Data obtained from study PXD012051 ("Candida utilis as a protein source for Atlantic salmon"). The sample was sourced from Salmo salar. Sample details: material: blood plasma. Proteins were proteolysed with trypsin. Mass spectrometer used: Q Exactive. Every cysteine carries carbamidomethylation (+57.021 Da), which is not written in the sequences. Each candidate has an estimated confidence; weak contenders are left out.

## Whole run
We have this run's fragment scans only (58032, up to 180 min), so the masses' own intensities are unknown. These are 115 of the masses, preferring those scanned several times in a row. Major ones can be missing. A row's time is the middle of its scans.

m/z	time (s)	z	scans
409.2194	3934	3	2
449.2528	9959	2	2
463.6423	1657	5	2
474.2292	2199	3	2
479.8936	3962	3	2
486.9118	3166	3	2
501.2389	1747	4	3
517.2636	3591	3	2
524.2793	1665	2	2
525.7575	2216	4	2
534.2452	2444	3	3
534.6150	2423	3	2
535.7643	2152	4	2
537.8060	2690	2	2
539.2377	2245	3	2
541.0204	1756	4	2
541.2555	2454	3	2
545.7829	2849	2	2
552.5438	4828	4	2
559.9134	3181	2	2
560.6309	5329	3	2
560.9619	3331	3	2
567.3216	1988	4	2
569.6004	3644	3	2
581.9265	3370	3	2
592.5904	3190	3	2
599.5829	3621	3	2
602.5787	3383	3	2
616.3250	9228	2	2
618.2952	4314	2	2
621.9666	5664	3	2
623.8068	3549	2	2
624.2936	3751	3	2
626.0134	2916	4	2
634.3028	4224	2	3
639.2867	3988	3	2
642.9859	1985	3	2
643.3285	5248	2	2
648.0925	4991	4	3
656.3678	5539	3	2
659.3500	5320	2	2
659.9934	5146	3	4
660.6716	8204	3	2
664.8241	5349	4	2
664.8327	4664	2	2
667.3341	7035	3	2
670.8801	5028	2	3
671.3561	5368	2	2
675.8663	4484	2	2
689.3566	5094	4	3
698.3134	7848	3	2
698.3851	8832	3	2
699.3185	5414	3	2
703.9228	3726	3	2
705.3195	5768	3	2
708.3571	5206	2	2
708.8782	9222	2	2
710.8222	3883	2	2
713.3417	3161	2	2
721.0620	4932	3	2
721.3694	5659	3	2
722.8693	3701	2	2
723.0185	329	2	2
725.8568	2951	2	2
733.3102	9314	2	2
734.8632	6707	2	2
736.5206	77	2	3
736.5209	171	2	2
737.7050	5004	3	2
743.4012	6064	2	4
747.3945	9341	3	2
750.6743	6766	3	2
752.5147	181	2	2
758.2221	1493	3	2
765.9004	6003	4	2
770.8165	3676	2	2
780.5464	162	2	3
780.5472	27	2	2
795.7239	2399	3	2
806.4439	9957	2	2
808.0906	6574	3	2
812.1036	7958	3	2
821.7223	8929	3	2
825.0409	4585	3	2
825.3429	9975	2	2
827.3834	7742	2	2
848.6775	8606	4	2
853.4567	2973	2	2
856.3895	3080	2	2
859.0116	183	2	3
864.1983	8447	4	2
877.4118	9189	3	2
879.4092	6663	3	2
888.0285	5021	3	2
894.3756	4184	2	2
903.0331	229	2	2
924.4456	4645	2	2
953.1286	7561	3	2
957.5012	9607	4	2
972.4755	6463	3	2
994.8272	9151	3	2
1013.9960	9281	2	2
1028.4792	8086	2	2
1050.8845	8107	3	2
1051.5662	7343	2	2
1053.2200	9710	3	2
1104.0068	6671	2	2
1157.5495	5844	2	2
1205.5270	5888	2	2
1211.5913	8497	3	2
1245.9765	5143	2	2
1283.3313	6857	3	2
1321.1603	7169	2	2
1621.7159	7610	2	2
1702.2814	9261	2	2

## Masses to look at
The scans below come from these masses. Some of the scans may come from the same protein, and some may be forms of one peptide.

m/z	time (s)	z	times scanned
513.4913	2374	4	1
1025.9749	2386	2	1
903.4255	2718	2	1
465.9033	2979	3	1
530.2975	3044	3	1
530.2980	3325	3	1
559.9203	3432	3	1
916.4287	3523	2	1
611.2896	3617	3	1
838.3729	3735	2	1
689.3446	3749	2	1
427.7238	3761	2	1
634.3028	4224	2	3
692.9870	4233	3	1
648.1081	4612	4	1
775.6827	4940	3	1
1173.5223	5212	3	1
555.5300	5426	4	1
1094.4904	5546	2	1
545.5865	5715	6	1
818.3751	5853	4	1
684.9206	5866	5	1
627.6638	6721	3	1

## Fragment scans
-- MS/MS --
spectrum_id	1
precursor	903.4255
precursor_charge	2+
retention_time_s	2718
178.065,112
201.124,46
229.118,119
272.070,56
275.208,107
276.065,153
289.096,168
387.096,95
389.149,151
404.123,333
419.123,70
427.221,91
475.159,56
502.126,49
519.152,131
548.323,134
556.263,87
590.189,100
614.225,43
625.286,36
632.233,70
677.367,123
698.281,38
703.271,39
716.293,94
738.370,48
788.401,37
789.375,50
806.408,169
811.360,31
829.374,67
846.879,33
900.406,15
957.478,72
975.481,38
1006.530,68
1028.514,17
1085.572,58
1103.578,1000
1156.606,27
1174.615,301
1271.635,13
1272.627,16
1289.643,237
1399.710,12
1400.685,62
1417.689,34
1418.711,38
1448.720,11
Match: IDCQDAPTVEECIKK - 99%
From: a variant or close relative of Serotransferrin-1 (tf1, P80426)
Fragment assignments:
| m/z | ion |
|---|---|
| 201.124 | a2 |
| 229.118 | b2 |
| 275.208 | y2 |
| 276.065 | internal DC |
| 289.096 | internal CQ |
| 389.149 | b3 |
| 404.123 | internal DCQ |
| 419.123 | internal EEC |
| 427.221 | internal PTVE |
| 475.159 | internal CQDA |
| 519.152 | internal DCQD |
| 548.323 | y4 |
| 556.263 | internal PTVEE |
| 614.225 | b5-H2O |
| 632.233 | b5 |
| 677.367 | y5 |
| 703.271 | b6 |
| 716.293 | internal PTVEEC |
| 788.401 | y6-H2O |
| 789.375 | y13^2 |
| 806.408 | y6 |
| 846.879 | y14^2 |
| 1006.530 | y8 |
| 1085.572 | y9-H2O |
| 1103.578 | y9 |
| 1156.606 | y10-H2O |
| 1174.615 | y10 |
| 1271.635 | y11-H2O |
| 1272.627 | y11-H2O iso1 |
| 1289.643 | y11 |
| 1400.685 | y12-NH3 |
| 1417.689 | y12 |

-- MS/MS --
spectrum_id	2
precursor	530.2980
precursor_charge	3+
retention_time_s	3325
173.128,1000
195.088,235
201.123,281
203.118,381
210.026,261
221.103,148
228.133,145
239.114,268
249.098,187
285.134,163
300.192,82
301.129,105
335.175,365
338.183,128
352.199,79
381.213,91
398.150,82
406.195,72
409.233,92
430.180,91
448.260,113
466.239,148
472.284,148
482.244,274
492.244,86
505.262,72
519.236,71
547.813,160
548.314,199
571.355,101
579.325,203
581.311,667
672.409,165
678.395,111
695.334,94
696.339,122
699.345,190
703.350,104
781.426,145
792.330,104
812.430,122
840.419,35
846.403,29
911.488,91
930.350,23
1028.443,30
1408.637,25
Match: THINVVIIGHVDSGK - 90% or THINVIVIGHVDSGK - 5%
From: a variant or close relative of Elongation factor 1-alpha (eef1a1a, A0A1S3N4T8)
Fragment assignments, assuming the first:
| m/z | ion |
|---|---|
| 195.088 | y4-NH3^2 |
| 221.103 | b2-H2O |
| 239.114 | b2 |
| 352.199 | b3 |
| 406.195 | y4 |
| 466.239 | b4 |
| 505.262 | y5 |
| 699.345 | y7 |
| 812.430 | y8 |

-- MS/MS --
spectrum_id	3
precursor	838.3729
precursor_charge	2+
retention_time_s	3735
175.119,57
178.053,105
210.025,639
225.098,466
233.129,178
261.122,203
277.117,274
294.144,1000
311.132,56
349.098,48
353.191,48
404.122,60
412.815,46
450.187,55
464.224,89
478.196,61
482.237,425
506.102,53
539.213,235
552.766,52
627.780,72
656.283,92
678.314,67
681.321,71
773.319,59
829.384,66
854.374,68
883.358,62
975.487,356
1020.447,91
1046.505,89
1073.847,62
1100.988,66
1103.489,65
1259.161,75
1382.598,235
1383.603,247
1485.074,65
Match: SHKEPYYDYAGAFQ - 99%
From: Serotransferrin-1 (tf1, P80426) (or a close relative)
Fragment assignments:
| m/z | ion |
|---|---|
| 225.098 | b2 |
| 233.129 | internal PY-CO |
| 261.122 | internal PY |
| 277.117 | y2-NH3 |
| 294.144 | y2 |
| 353.191 | b3 |
| 464.224 | b4-H2O |
| 482.237 | b4 |
| 539.213 | internal PYYD |
| 627.780 | b10^2 |
| 656.283 | b11^2 |
| 829.384 | p-H2O^2 |
| 1020.447 | b8 |
| 1382.598 | b12 |
| 1383.603 | b12 iso1 |

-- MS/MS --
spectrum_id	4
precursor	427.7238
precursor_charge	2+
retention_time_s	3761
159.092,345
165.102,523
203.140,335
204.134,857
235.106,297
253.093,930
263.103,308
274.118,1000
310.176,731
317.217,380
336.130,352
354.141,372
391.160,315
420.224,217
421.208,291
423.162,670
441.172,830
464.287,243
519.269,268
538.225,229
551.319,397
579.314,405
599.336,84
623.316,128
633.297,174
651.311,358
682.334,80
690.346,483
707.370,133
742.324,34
Match: FQDFLGK - 99%
From: a variant or close relative of Serotransferrin-1 (tf1, P80426)
Fragment assignments:
| m/z | ion |
|---|---|
| 204.134 | y2 |
| 317.217 | y3 |
| 391.160 | b3 |
| 464.287 | y4 |
| 538.225 | b4 |
| 579.314 | y5 |
| 623.316 | a5 |
| 633.297 | b5-H2O |
| 651.311 | b5 |
| 690.346 | y6-NH3 |
| 707.370 | y6 |

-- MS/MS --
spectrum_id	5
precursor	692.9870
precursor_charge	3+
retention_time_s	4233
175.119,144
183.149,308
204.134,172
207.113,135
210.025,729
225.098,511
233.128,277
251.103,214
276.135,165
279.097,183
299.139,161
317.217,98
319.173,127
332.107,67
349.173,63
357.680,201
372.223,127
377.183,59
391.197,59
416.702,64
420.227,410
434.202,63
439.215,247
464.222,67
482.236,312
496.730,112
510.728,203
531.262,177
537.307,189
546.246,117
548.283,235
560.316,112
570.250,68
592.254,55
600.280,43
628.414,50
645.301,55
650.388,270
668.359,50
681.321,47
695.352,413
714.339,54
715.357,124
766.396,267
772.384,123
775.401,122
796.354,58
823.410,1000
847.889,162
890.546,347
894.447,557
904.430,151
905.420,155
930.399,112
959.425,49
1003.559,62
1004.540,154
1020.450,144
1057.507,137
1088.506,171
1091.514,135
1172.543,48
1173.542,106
Against scan 3, this peptide measures about 401.21 Da heavier. Shared peaks include that scan's b2, b4 and b8. Moved by the same mass: that scan's y2 to 695.352 (y5 here).
Match: SHKEPYYDYAGAFQCLK - 99%
From: Serotransferrin-1 (tf1, P80426) (or a close relative)
Fragment assignments:
| m/z | ion |
|---|---|
| 225.098 | b2 |
| 251.103 | internal YD-CO |
| 276.135 | internal FQ |
| 279.097 | internal YD |
| 420.227 | y3 |
| 439.215 | y8-NH3^2 |
| 464.222 | b4-H2O |
| 482.236 | b4 |
| 510.728 | b8^2 |
| 531.262 | y4-NH3 |
| 548.283 | y4 |
| 592.254 | b9^2 |
| 695.352 | y5 |
| 766.396 | y6 |
| 823.410 | y7 |
| 894.447 | y8 |
| 905.420 | b7 |
| 1020.450 | b8 |
| 1057.507 | y9 |
| 1172.543 | y10 |

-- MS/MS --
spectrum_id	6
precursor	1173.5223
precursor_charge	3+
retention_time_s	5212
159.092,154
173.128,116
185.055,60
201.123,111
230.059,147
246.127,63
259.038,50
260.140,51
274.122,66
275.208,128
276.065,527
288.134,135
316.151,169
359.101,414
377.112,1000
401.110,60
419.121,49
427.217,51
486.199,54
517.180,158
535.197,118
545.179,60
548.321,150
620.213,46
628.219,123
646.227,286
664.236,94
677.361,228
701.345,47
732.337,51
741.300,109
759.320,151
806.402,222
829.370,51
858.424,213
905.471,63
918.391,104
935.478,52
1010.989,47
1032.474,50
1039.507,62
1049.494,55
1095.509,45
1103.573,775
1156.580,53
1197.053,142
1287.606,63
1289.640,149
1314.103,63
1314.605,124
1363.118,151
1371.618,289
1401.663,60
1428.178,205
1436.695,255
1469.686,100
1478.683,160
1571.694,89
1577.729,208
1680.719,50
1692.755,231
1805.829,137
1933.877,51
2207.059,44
Relative to scan 1, the neutral mass is about 1712.71 Da heavier. Recurring here: that scan's y2, y4, y5, y6, y9 and y11.
Match: CDTWTIN(+0.98)SFADGESKIDCQDAPTVEECIKK - 95%
From: a variant or close relative of Serotransferrin-1 (tf1, P80426)
Fragment assignments:
| m/z | ion |
|---|---|
| 159.092 | immonium W |
| 173.128 | internal TV-CO |
| 201.123 | internal TV |
| 246.127 | internal CI-CO |
| 260.140 | internal TW-CO |
| 274.122 | internal CI |
| 275.208 | y2 |
| 276.065 | b2 |
| 288.134 | internal TW |
| 316.151 | internal IN(+0.98)S |
| 359.101 | b3-H2O |
| 377.112 | b3 |
| 401.110 | internal EEC-H2O |
| 419.121 | internal EEC |
| 427.217 | internal PTVE |
| 545.179 | b4-H2O |
| 548.321 | y4 |
| 646.227 | b5-H2O |
| 664.236 | b5 |
| 677.361 | y5 |
| 759.320 | b6-H2O |
| 806.402 | y6 |
| 905.471 | y7 |
| 1010.989 | y17^2 |
| 1095.509 | y19-NH3^2 |
| 1103.573 | y9 |
| 1197.053 | y21^2 |
| 1289.640 | y11 |
| 1314.103 | y23^2 |
| 1314.605 | y23^2 iso1 |
| 1363.118 | y24-NH3^2 |
| 1371.618 | y24^2 |
| 1428.178 | y25^2 |
| 1469.686 | y26-H2O^2 |
| 1478.683 | y26^2 |
| 1577.729 | y13 |
| 1692.755 | y14 |
| 1805.829 | y15 |
| 2207.059 | y19 |

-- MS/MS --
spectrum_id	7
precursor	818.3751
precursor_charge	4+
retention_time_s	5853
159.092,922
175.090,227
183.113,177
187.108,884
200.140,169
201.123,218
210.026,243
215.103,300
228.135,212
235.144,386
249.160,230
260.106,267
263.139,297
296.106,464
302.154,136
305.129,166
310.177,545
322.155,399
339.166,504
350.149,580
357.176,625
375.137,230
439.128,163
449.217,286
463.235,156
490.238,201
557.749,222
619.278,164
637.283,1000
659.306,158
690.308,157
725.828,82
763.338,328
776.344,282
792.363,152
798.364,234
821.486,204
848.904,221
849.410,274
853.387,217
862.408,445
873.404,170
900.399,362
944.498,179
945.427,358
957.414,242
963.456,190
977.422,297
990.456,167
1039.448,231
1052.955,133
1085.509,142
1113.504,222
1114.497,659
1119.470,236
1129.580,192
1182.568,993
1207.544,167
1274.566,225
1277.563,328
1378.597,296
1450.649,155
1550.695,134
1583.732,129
Match: VYWYLMGMGN(+0.98)EIDIHTAHFHGHSFDYK picked at isotope +1 - 60% or VYWYLMGMGNEIDIHTAHFHGHSFDYK picked at isotope +2 - 25%
From: ferroxidase (cp, A0A1S3KL83)
Fragment assignments, assuming the first:
| m/z | ion |
|---|---|
| 159.092 | immonium W |
| 235.144 | a2 |
| 263.139 | b2 |
| 302.154 | internal LMG |
| 310.177 | y2 |
| 449.217 | b3 |
| 463.235 | internal WYL |
| 659.306 | y5 |
| 792.363 | y13^2 |
| 848.904 | y14^2 |
| 849.410 | y14^2 iso1 |
| 853.387 | y7 |
| 990.456 | y8 |
| 1113.504 | y19^2 |
| 1207.544 | y21^2 |
| 1274.566 | y10 |
| 1583.732 | y13 |

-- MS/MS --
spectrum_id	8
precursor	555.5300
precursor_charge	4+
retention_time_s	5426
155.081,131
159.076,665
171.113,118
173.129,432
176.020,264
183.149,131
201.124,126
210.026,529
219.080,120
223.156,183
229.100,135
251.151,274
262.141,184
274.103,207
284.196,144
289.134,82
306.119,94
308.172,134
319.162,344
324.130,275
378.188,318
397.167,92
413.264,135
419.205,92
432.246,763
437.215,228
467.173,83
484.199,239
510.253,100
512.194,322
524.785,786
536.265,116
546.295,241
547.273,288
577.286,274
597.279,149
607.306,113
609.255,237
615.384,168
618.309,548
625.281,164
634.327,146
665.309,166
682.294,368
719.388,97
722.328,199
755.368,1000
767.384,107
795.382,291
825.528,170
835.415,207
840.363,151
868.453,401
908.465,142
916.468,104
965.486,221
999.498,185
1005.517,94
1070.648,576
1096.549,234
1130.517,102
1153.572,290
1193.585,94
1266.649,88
Match: SADMQHLGILGPMIHADIGDK - 99%
From: ferroxidase (cp, A0A1S3KL83)
Fragment assignments:
| m/z | ion |
|---|---|
| 159.076 | b2 |
| 262.141 | y2 |
| 274.103 | b3 |
| 284.196 | internal LGI |
| 308.172 | internal HLG |
| 319.162 | y3 |
| 324.130 | internal HAD |
| 378.188 | y7^2 |
| 397.167 | internal MQH |
| 432.246 | y4 |
| 437.215 | internal IHAD |
| 510.253 | internal MQHL |
| 512.194 | internal DMQH |
| 547.273 | y5 |
| 577.286 | y11^2 |
| 618.309 | y6 |
| 634.327 | b18^3 |
| 665.309 | internal PMIHAD |
| 755.368 | y7 |
| 840.363 | b8 |
| 868.453 | y8 |
| 999.498 | y9 |
| 1096.549 | y10 |
| 1153.572 | y11 |
| 1266.649 | y12 |

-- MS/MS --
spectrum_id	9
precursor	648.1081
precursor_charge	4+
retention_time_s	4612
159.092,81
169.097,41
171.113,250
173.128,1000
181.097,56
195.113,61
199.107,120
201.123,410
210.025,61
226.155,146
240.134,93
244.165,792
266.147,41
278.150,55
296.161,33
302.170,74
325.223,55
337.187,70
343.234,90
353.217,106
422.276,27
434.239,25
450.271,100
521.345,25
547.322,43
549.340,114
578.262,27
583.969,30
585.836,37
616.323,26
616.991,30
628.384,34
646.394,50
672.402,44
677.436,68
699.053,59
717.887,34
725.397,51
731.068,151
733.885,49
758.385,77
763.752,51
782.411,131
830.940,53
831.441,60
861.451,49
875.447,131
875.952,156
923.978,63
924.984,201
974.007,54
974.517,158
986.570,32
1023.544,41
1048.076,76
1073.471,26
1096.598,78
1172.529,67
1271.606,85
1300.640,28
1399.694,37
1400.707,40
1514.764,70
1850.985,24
Match: TVTPPPAALVKPGTTHTYEWVVPK - 90%
From: ferroxidase (cp, A0A1S3KL83)
Fragment assignments:
| m/z | ion |
|---|---|
| 159.092 | immonium W |
| 169.097 | internal PA |
| 171.113 | internal TP-CO |
| 173.128 | a2 |
| 181.097 | internal TP-H2O |
| 195.113 | internal PP |
| 199.107 | internal TP |
| 201.123 | b2 |
| 226.155 | y2-H2O |
| 240.134 | internal PAA |
| 244.165 | y2 |
| 266.147 | internal PPA |
| 278.150 | internal TPP-H2O |
| 296.161 | internal TPP |
| 302.170 | b3 |
| 325.223 | y3-H2O |
| 337.187 | internal PPAA |
| 343.234 | y3 |
| 353.217 | internal PAAL |
| 434.239 | internal PPPAA |
| 450.271 | internal PPAAL |
| 547.322 | internal PPPAAL |
| 549.340 | internal PPAALV |
| 578.262 | internal YEWV |
| 628.384 | y5 |
| 731.068 | y20^3 |
| 1399.694 | y12-H2O |
| 1400.707 | y12-H2O iso1 |
| 1514.764 | y13 |

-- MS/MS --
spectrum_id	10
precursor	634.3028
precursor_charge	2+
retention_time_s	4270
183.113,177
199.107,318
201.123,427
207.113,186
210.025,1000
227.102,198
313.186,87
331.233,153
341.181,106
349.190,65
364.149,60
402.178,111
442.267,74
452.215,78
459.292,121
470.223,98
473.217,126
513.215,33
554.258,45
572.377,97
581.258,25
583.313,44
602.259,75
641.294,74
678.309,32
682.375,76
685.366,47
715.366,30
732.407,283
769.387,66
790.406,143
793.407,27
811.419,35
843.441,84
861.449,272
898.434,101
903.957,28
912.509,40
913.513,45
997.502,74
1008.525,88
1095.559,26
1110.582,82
Match: DGSFECIQAIK - 99%
From: Serotransferrin-1 (tf1, P80426) (or a close relative)
Fragment assignments:
| m/z | ion |
|---|---|
| 313.186 | internal IQA |
| 331.233 | y3 |
| 364.149 | internal SFE |
| 402.178 | internal CIQ |
| 442.267 | y4-NH3 |
| 459.292 | y4 |
| 473.217 | internal CIQA |
| 572.377 | y5 |
| 732.407 | y6 |
| 843.441 | y7-H2O |
| 861.449 | y7 |
| 1008.525 | y8 |
| 1095.559 | y9 |

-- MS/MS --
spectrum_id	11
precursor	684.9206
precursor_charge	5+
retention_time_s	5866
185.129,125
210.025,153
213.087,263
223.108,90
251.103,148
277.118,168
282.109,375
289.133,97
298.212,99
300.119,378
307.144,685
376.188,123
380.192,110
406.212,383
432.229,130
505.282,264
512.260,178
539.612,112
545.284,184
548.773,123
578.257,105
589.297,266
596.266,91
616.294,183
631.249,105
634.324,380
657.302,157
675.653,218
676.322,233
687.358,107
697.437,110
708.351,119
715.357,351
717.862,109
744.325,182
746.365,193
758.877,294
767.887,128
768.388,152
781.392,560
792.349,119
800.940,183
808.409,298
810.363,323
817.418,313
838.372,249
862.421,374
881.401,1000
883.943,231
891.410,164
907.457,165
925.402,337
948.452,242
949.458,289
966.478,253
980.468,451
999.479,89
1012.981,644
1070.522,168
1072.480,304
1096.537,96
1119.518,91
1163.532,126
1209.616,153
Match: RDVMNVFPHISHTVMMEPDSMGQFEVVCK - 99%
From: ferroxidase (cp, A0A1S3KL83)
Fragment assignments:
| m/z | ion |
|---|---|
| 213.087 | internal PD |
| 277.118 | internal FE |
| 282.109 | internal PDS-H2O |
| 289.133 | y2-H2O |
| 300.119 | internal PDS |
| 307.144 | y2 |
| 376.188 | internal FEV |
| 406.212 | y3 |
| 505.282 | y4 |
| 512.260 | b13^3 |
| 545.284 | b14^3 |
| 548.773 | b9^2 |
| 616.294 | b5 |
| 634.324 | y5 |
| 675.653 | b17^3 |
| 687.358 | a6 |
| 708.351 | b12-H2O^2 |
| 715.357 | b6 |
| 758.877 | b13-H2O^2 |
| 767.887 | b13^2 |
| 768.388 | b13^2 iso1 |
| 781.392 | y6 |
| 808.409 | b14-H2O^2 |
| 817.418 | b14^2 |
| 862.421 | b7 |
| 948.452 | b16^2 |
| 949.458 | y8-NH3 |
| 966.478 | y8 |
| 1012.981 | b17^2 |
| 1096.537 | b9 |
| 1209.616 | b10 |

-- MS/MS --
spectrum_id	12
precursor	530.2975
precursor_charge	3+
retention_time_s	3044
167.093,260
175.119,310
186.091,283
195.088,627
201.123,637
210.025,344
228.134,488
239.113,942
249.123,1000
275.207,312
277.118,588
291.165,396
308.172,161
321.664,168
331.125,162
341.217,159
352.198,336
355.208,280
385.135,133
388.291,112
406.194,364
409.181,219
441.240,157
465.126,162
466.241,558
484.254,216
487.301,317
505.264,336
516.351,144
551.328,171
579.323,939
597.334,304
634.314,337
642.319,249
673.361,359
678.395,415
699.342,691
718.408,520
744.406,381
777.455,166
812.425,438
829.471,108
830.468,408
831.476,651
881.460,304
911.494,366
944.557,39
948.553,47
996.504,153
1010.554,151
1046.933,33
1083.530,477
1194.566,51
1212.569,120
The same precursor as scan 2, but 5 min earlier. Recurring here: that scan's b2, b3, b4, y4, y5, y7 and y8.
Match: THINVVIIGHVDSGK - 70% or THINVIVIGHVDSGK - 25%
From: a variant or close relative of Elongation factor 1-alpha (eef1a1a, A0A1S3N4T8), if the peptide is right
Fragment assignments, assuming the first:
| m/z | ion |
|---|---|
| 195.088 | y4-NH3^2 |
| 239.113 | b2 |
| 291.165 | y3 |
| 308.172 | internal IGH |
| 321.664 | y6^2 |
| 352.198 | b3 |
| 406.194 | y4 |
| 409.181 | internal GHVD |
| 466.241 | b4 |
| 505.264 | y5 |
| 642.319 | y6 |
| 699.342 | y7 |
| 777.455 | b7 |
| 812.425 | y8 |

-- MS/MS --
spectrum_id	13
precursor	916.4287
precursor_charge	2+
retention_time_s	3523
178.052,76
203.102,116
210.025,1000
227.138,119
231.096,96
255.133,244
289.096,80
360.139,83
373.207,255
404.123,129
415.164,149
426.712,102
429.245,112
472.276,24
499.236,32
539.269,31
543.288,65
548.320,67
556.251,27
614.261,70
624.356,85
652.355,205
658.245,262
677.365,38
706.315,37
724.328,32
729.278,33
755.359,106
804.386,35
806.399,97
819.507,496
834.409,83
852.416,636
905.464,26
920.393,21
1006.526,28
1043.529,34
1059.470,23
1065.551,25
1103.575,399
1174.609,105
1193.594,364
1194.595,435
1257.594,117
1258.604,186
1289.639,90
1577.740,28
Against scan 1, this peptide measures about 26.01 Da heavier. Shared peaks include that scan's y4, y5, y6, y8, y9, y10 and y11. Moved by the same mass: that scan's b3 to 415.164, b5 to 658.245, b6 to 729.278.
Match: (+26.02)-IDCQDAPTVEECIKK - 90%
From: a variant or close relative of Serotransferrin-1 (tf1, P80426)
Fragment assignments:
| m/z | ion |
|---|---|
| 227.138 | a2 |
| 255.133 | b2 |
| 404.123 | internal DCQ |
| 415.164 | b3 |
| 543.288 | y9-H2O^2 |
| 548.320 | y4 |
| 658.245 | b5 |
| 677.365 | y5 |
| 729.278 | b6 |
| 806.399 | y6 |
| 905.464 | y7 |
| 1006.526 | y8 |
| 1103.575 | y9 |
| 1174.609 | y10 |
| 1289.639 | y11 |
| 1577.740 | y13 |

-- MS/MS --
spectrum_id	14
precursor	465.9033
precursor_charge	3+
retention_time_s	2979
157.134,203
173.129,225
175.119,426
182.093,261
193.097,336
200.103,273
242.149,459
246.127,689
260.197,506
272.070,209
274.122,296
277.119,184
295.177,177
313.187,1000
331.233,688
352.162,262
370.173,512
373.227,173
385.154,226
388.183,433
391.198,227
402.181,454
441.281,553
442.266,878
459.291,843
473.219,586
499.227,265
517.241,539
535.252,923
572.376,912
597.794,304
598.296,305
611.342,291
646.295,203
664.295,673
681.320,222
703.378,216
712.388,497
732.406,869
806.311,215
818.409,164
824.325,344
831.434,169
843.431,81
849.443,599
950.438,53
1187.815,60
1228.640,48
Compared with scan 10, this peptide measures about 128.10 Da heavier. Recurring here: that scan's y3, y4, y5 and y6.
Match: KDGSFECIQAIK - 99%
From: Serotransferrin-1 (tf1, P80426) (or a close relative)
Fragment assignments:
| m/z | ion |
|---|---|
| 200.103 | internal QA |
| 242.149 | internal IQ |
| 246.127 | internal CI-CO |
| 260.197 | y2 |
| 274.122 | internal CI |
| 277.119 | internal FE |
| 313.187 | internal IQA |
| 331.233 | y3 |
| 370.173 | b4-H2O |
| 388.183 | b4 |
| 402.181 | internal CIQ |
| 441.281 | y4-H2O |
| 442.266 | y4-NH3 |
| 459.291 | y4 |
| 473.219 | internal CIQA |
| 517.241 | b5-H2O |
| 535.252 | b5 |
| 572.376 | y5 |
| 664.295 | b6 |
| 732.406 | y6 |
| 806.311 | b7-H2O |
| 824.325 | b7 |
| 843.431 | y7-H2O |

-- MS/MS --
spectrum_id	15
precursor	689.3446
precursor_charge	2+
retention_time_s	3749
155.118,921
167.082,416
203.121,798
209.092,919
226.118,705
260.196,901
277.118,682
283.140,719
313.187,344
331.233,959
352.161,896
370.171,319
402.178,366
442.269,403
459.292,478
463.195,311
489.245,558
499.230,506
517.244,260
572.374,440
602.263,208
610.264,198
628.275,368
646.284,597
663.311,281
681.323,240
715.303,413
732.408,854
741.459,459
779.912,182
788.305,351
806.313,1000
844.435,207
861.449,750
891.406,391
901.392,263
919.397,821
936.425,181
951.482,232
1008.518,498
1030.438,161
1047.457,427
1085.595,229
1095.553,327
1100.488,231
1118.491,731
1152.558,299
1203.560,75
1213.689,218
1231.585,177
Relative to scan 14, this peptide measures about 18.01 Da lighter. Recurring here: that scan's y2, y3, y4, y5 and y6. Shifted by that mass: that scan's b4 to 370.171, b5 to 517.244, b6 to 646.284, b7 to 806.313.
Match: KD(-18.01)GSFECIQAIK - 90%
From: Serotransferrin-1 (tf1, P80426) (or a close relative)
Fragment assignments:
| m/z | ion |
|---|---|
| 209.092 | b2-NH3 |
| 226.118 | b2 |
| 260.196 | y2 |
| 277.118 | internal FE |
| 283.140 | b3 |
| 313.187 | internal IQA |
| 331.233 | y3 |
| 352.161 | b4-H2O |
| 370.171 | b4 |
| 402.178 | internal CIQ |
| 442.269 | y4-NH3 |
| 459.292 | y4 |
| 489.245 | a5 |
| 499.230 | b5-H2O |
| 517.244 | b5 |
| 572.374 | y5 |
| 628.275 | b6-H2O |
| 646.284 | b6 |
| 732.408 | y6 |
| 788.305 | b7-H2O |
| 806.313 | b7 |
| 861.449 | y7 |
| 891.406 | a8 |
| 901.392 | b8-H2O |
| 919.397 | b8 |
| 1008.518 | y8 |
| 1030.438 | b9-NH3 |
| 1047.457 | b9 |
| 1095.553 | y9 |
| 1100.488 | b10-H2O |
| 1118.491 | b10 |
| 1231.585 | b11 |

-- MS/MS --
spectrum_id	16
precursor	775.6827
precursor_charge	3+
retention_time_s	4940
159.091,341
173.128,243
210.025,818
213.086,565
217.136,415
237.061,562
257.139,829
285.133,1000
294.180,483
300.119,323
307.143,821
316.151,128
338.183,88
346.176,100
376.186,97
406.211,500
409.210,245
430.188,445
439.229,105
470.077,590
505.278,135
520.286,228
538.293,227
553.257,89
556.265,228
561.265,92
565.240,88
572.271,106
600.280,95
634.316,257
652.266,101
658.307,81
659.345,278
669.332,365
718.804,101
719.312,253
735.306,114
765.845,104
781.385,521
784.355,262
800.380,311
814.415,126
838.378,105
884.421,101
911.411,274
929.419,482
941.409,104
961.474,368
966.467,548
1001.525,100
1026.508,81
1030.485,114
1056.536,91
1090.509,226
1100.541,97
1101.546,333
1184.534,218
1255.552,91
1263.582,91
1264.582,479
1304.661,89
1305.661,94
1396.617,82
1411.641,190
Against scan 11, this peptide measures about 1095.54 Da lighter. The peaks in common include that scan's y2, y3, y4, y5, y6 and y8.
Match: ISHTVMMEPDSMGQFEVVCK - 99%
From: ferroxidase (cp, A0A1S3KL83)
Fragment assignments:
| m/z | ion |
|---|---|
| 173.128 | a2 |
| 300.119 | internal PDS |
| 307.143 | y2 |
| 338.183 | b3 |
| 376.186 | internal FEV |
| 406.211 | y3 |
| 439.229 | b4 |
| 505.278 | y4 |
| 520.286 | b5-H2O |
| 538.293 | b5 |
| 634.316 | y5 |
| 669.332 | b6 |
| 781.385 | y6 |
| 800.380 | b7 |
| 911.411 | b8-H2O |
| 929.419 | b8 |
| 966.467 | y8 |
| 1184.534 | y10 |
| 1396.617 | y12 |

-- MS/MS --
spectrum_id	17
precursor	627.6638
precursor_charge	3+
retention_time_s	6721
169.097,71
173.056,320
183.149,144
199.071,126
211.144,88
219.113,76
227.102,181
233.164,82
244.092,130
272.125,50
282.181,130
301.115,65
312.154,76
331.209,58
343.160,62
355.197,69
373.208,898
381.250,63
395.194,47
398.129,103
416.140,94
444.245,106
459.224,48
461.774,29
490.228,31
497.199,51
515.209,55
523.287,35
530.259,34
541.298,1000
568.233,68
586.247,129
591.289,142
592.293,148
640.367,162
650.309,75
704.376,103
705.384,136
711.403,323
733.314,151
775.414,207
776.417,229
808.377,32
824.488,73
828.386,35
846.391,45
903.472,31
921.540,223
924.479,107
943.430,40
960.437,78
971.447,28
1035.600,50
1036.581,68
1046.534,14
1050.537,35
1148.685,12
Match: DGAGDVAFINPLAVPAPEK - 99%
From: a variant or close relative of Serotransferrin-1 (tf1, P80426)
Fragment assignments:
| m/z | ion |
|---|---|
| 169.097 | internal PA |
| 173.056 | b2 |
| 183.149 | internal PL-CO |
| 211.144 | internal PL |
| 219.113 | internal AF |
| 227.102 | internal PE |
| 244.092 | b3 |
| 272.125 | internal GDV |
| 282.181 | internal PLA |
| 301.115 | b4 |
| 343.160 | internal AGDV |
| 355.197 | y3-H2O |
| 373.208 | y3 |
| 381.250 | internal PLAV |
| 395.194 | internal PAPE |
| 398.129 | b5-H2O |
| 416.140 | b5 |
| 444.245 | y4 |
| 497.199 | b6-H2O |
| 515.209 | b6 |
| 523.287 | y5-H2O |
| 541.298 | y5 |
| 568.233 | b7-H2O |
| 586.247 | b7 |
| 640.367 | y6 |
| 711.403 | y7 |
| 733.314 | b8 |
| 824.488 | y8 |
| 828.386 | b9-H2O |
| 846.391 | b9 |
| 921.540 | y9 |
| 960.437 | b10 |
Likely co-fragmented peptide: ESLFAIMEVGR, charge 2, m/z 626.32; its peaks: y3 331.209, y5 591.289, y6 704.376, y7 775.414

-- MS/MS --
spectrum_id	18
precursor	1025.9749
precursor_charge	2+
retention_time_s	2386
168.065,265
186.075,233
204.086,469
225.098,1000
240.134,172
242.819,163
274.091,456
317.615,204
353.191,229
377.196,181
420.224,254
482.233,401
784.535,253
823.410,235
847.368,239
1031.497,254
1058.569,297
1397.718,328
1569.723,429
Match: SHKEPYYDHAGAFQCLK - 90%
From: a variant or close relative of Serotransferrin-1 (tf1, P80426)
Fragment assignments:
| m/z | ion |
|---|---|
| 225.098 | b2 |
| 353.191 | b3 |
| 420.224 | y3 |
| 482.233 | b4 |
| 823.410 | y7 |
| 1031.497 | y9 |
| 1569.723 | y13 |

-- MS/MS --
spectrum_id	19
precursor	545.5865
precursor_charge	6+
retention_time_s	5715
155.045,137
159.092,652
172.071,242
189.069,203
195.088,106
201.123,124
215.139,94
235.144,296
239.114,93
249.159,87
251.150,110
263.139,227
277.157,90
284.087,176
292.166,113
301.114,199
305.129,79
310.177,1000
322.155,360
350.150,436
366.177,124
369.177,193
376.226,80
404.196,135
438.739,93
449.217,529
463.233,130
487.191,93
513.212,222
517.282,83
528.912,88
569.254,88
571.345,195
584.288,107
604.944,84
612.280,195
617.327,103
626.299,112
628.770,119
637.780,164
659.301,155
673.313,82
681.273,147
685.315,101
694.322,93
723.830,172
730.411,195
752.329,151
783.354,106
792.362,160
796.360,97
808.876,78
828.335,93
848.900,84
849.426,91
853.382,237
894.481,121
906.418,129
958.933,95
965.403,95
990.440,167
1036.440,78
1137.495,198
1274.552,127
Match: VYWYLMGMGNEIDIHTAHFHGHSFDYK - 99%
From: ferroxidase (cp, A0A1S3KL83)
Fragment assignments:
| m/z | ion |
|---|---|
| 159.092 | immonium W |
| 172.071 | internal GN |
| 189.069 | internal MG |
| 195.088 | internal HG |
| 235.144 | a2 |
| 239.114 | internal HT |
| 251.150 | internal IH |
| 263.139 | b2 |
| 292.166 | y2-H2O |
| 301.114 | internal GNE |
| 310.177 | y2 |
| 322.155 | internal YW-CO |
| 350.150 | internal YW |
| 366.177 | internal DIH |
| 449.217 | b3 |
| 463.233 | internal WYL |
| 487.191 | internal HSFD |
| 513.212 | internal YWY |
| 569.254 | y9^2 |
| 584.288 | a4 |
| 612.280 | b4 |
| 626.299 | internal YWYL |
| 637.780 | y10^2 |
| 659.301 | y5 |
| 673.313 | y11^2 |
| 685.315 | y17^3 |
| 723.830 | y12^2 |
| 783.354 | y13-H2O^2 |
| 792.362 | y13^2 |
| 796.360 | y6 |
| 848.900 | y14^2 |
| 853.382 | y7 |
| 906.418 | y15^2 |
| 990.440 | y8 |
| 1137.495 | y9 |
| 1274.552 | y10 |

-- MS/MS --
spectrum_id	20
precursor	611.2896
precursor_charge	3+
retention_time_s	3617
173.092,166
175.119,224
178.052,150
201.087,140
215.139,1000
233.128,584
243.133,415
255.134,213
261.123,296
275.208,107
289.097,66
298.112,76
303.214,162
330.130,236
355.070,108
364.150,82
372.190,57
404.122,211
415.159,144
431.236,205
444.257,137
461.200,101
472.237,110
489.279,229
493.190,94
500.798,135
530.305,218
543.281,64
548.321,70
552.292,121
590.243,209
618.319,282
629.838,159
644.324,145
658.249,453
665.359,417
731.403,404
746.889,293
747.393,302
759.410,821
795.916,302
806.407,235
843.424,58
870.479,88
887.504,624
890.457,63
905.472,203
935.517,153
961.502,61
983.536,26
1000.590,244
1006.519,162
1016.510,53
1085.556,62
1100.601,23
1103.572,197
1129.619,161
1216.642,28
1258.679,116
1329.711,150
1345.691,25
Same neutral mass as scan 13, in a different charge state, but 2 min later. The peaks in common include scan 13's b2, b3, b5, y4, y6, y7, y8 and y9.
Match: (+26.02)-IDCQDAPTVEECIKK - 90%
From: a variant or close relative of Serotransferrin-1 (tf1, P80426)
Fragment assignments:
| m/z | ion |
|---|---|
| 255.134 | b2 |
| 275.208 | y2 |
| 415.159 | b3 |
| 543.281 | y9-H2O^2 |
| 548.321 | y4 |
| 552.292 | y9^2 |
| 658.249 | b5 |
| 806.407 | y6 |
| 905.472 | y7 |
| 1006.519 | y8 |
| 1085.556 | y9-H2O |
| 1103.572 | y9 |

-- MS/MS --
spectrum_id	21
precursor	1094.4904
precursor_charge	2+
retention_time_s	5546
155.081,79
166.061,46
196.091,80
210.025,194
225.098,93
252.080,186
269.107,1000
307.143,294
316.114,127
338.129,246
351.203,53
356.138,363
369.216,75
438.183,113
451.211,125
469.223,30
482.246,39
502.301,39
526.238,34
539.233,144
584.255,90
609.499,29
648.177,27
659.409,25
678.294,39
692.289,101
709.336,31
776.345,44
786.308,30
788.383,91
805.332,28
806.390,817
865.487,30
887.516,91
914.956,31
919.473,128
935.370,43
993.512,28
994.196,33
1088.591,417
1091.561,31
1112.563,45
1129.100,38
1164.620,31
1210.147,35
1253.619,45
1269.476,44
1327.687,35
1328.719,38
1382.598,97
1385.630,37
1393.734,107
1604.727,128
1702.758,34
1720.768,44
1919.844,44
Match: MHSIN(+0.98)GYMYGNLPGLTMCK - 98%
From: ferroxidase (cp, A0A1S3KL83)
Fragment assignments:
| m/z | ion |
|---|---|
| 155.081 | internal PG |
| 225.098 | internal HS |
| 269.107 | b2 |
| 307.143 | y2 |
| 338.129 | b3-H2O |
| 356.138 | b3 |
| 369.216 | internal PGLT |
| 438.183 | y3 |
| 451.211 | b4-H2O |
| 469.223 | b4 |
| 539.233 | y4 |
| 584.255 | b5 |
| 709.336 | y6 |
| 788.383 | y7-H2O |
| 806.390 | y7 |
| 919.473 | y8 |
| 935.370 | b8 |
| 1382.598 | b12 |
| 1604.727 | y14 |

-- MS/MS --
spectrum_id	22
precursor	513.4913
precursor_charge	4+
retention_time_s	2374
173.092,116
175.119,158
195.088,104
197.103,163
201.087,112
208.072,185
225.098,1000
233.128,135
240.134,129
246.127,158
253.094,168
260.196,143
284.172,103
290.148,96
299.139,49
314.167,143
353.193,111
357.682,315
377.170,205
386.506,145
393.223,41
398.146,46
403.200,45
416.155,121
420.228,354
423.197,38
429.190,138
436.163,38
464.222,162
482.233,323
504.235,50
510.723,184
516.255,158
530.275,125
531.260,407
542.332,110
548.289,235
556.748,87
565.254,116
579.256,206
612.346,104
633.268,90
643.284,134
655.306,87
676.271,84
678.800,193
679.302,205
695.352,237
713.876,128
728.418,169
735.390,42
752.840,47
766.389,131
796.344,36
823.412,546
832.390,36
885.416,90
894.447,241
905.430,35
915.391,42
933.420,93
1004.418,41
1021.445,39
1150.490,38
The same neutral mass as scan 18, at another charge and at about the same time. Shared peaks include that scan's b2, b3, b4, y3 and y7.
Match: SHKEPYYDHAGAFQCLK - 99%
From: a variant or close relative of Serotransferrin-1 (tf1, P80426)
Fragment assignments:
| m/z | ion |
|---|---|
| 197.103 | a2 |
| 225.098 | b2 |
| 253.094 | internal DH |
| 260.196 | y2 |
| 290.148 | b5^2 |
| 353.193 | b3 |
| 386.506 | b9^3 |
| 403.200 | y3-NH3 |
| 416.155 | internal YDH |
| 420.228 | y3 |
| 429.190 | b11^3 |
| 436.163 | internal FQC |
| 464.222 | b4-H2O |
| 482.233 | b4 |
| 510.723 | b8^2 |
| 516.255 | y9^2 |
| 530.275 | y4-H2O |
| 531.260 | y4-NH3 |
| 548.289 | y4 |
| 565.254 | y10-NH3^2 |
| 579.256 | b9^2 |
| 643.284 | b11^2 |
| 655.306 | y11^2 |
| 676.271 | internal PYYDH |
| 678.800 | b12^2 |
| 679.302 | b12^2 iso1 |
| 695.352 | y5 |
| 766.389 | y6 |
| 823.412 | y7 |
| 894.447 | y8 |

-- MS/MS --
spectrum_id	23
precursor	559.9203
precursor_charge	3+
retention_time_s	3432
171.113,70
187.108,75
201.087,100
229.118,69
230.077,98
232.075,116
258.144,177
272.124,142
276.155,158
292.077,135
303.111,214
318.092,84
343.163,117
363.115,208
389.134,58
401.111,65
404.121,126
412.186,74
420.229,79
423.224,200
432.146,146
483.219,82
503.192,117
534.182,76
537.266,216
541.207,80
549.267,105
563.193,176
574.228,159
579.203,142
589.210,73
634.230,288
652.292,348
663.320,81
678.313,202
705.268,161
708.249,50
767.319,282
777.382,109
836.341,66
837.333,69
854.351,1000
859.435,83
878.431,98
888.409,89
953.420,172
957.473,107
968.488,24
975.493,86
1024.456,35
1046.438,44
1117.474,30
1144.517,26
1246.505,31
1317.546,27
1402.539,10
Against scan 1, the neutral mass is about 128.10 Da lighter. The peaks in common include scan 1's b2. Shifted by that mass: that scan's y4 to 420.229 (y3 here), y5 to 549.267 (y4 here), y6 to 678.313 (y5 here), y8 to 878.431 (y7 here), y9 to 975.493 (y8 here).
Match: IDCQDAPTVEECIK - 90%
From: a variant or close relative of Serotransferrin-1 (tf1, P80426)
Fragment assignments:
| m/z | ion |
|---|---|
| 229.118 | b2 |
| 420.229 | y3 |
| 549.267 | y4 |
| 678.313 | y5 |
| 777.382 | y6 |
| 878.431 | y7 |
| 957.473 | y8-H2O |
| 975.493 | y8 |
| 1144.517 | y10-NH3 |

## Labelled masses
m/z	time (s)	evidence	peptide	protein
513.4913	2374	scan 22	SHKEPYYDHAGAFQCLK	a variant or close relative of tf1
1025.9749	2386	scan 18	SHKEPYYDHAGAFQCLK	a variant or close relative of tf1
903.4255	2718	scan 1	IDCQDAPTVEECIKK	a variant or close relative of tf1
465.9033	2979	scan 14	KDGSFECIQAIK	tf1 (or a close relative)
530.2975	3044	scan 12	THINVVIIGHVDSGK (uncertain)	a variant or close relative of eef1a1a, if the peptide is right
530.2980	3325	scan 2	THINVVIIGHVDSGK	a variant or close relative of eef1a1a
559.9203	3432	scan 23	IDCQDAPTVEECIK	a variant or close relative of tf1
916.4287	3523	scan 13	(+26.02)-IDCQDAPTVEECIKK	a variant or close relative of tf1
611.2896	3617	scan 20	(+26.02)-IDCQDAPTVEECIKK	a variant or close relative of tf1
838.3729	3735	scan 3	SHKEPYYDYAGAFQ	tf1 (or a close relative)
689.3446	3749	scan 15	KD(-18.01)GSFECIQAIK	tf1 (or a close relative)
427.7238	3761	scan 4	FQDFLGK	a variant or close relative of tf1
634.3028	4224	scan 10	DGSFECIQAIK	tf1 (or a close relative)
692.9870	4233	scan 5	SHKEPYYDYAGAFQCLK	tf1 (or a close relative)
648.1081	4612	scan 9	TVTPPPAALVKPGTTHTYEWVVPK	ferroxidase (A0A1S3KL83)
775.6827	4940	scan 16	ISHTVMMEPDSMGQFEVVCK	ferroxidase (A0A1S3KL83)
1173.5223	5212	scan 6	CDTWTIN(+0.98)SFADGESKIDCQDAPTVEECIKK	a variant or close relative of tf1
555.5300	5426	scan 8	SADMQHLGILGPMIHADIGDK	ferroxidase (A0A1S3KL83)
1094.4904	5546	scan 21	MHSIN(+0.98)GYMYGNLPGLTMCK	ferroxidase (A0A1S3KL83)
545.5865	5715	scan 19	VYWYLMGMGNEIDIHTAHFHGHSFDYK	ferroxidase (A0A1S3KL83)
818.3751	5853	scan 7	VYWYLMGMGN(+0.98)EIDIHTAHFHGHSFDYK picked at isotope +1 (uncertain)	ferroxidase (A0A1S3KL83)
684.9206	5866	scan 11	RDVMNVFPHISHTVMMEPDSMGQFEVVCK	ferroxidase (A0A1S3KL83)
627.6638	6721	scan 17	DGAGDVAFINPLAVPAPEK	a variant or close relative of tf1

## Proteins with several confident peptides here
- Scans 1, 3, 4, 5, 6, 10, 13, 14, 15, 17, 18, 20, 22 and 23: 10 peptides of Serotransferrin-1 (tf1, P80426) or of its close relatives.
- Scans 7, 8, 9, 11, 16, 19 and 21: 6 peptides of ferroxidase (cp, A0A1S3KL83). These scans cover residues 555-578, 674-692, 726-754, 853-873 and 1035-1061 of its 1122 residues.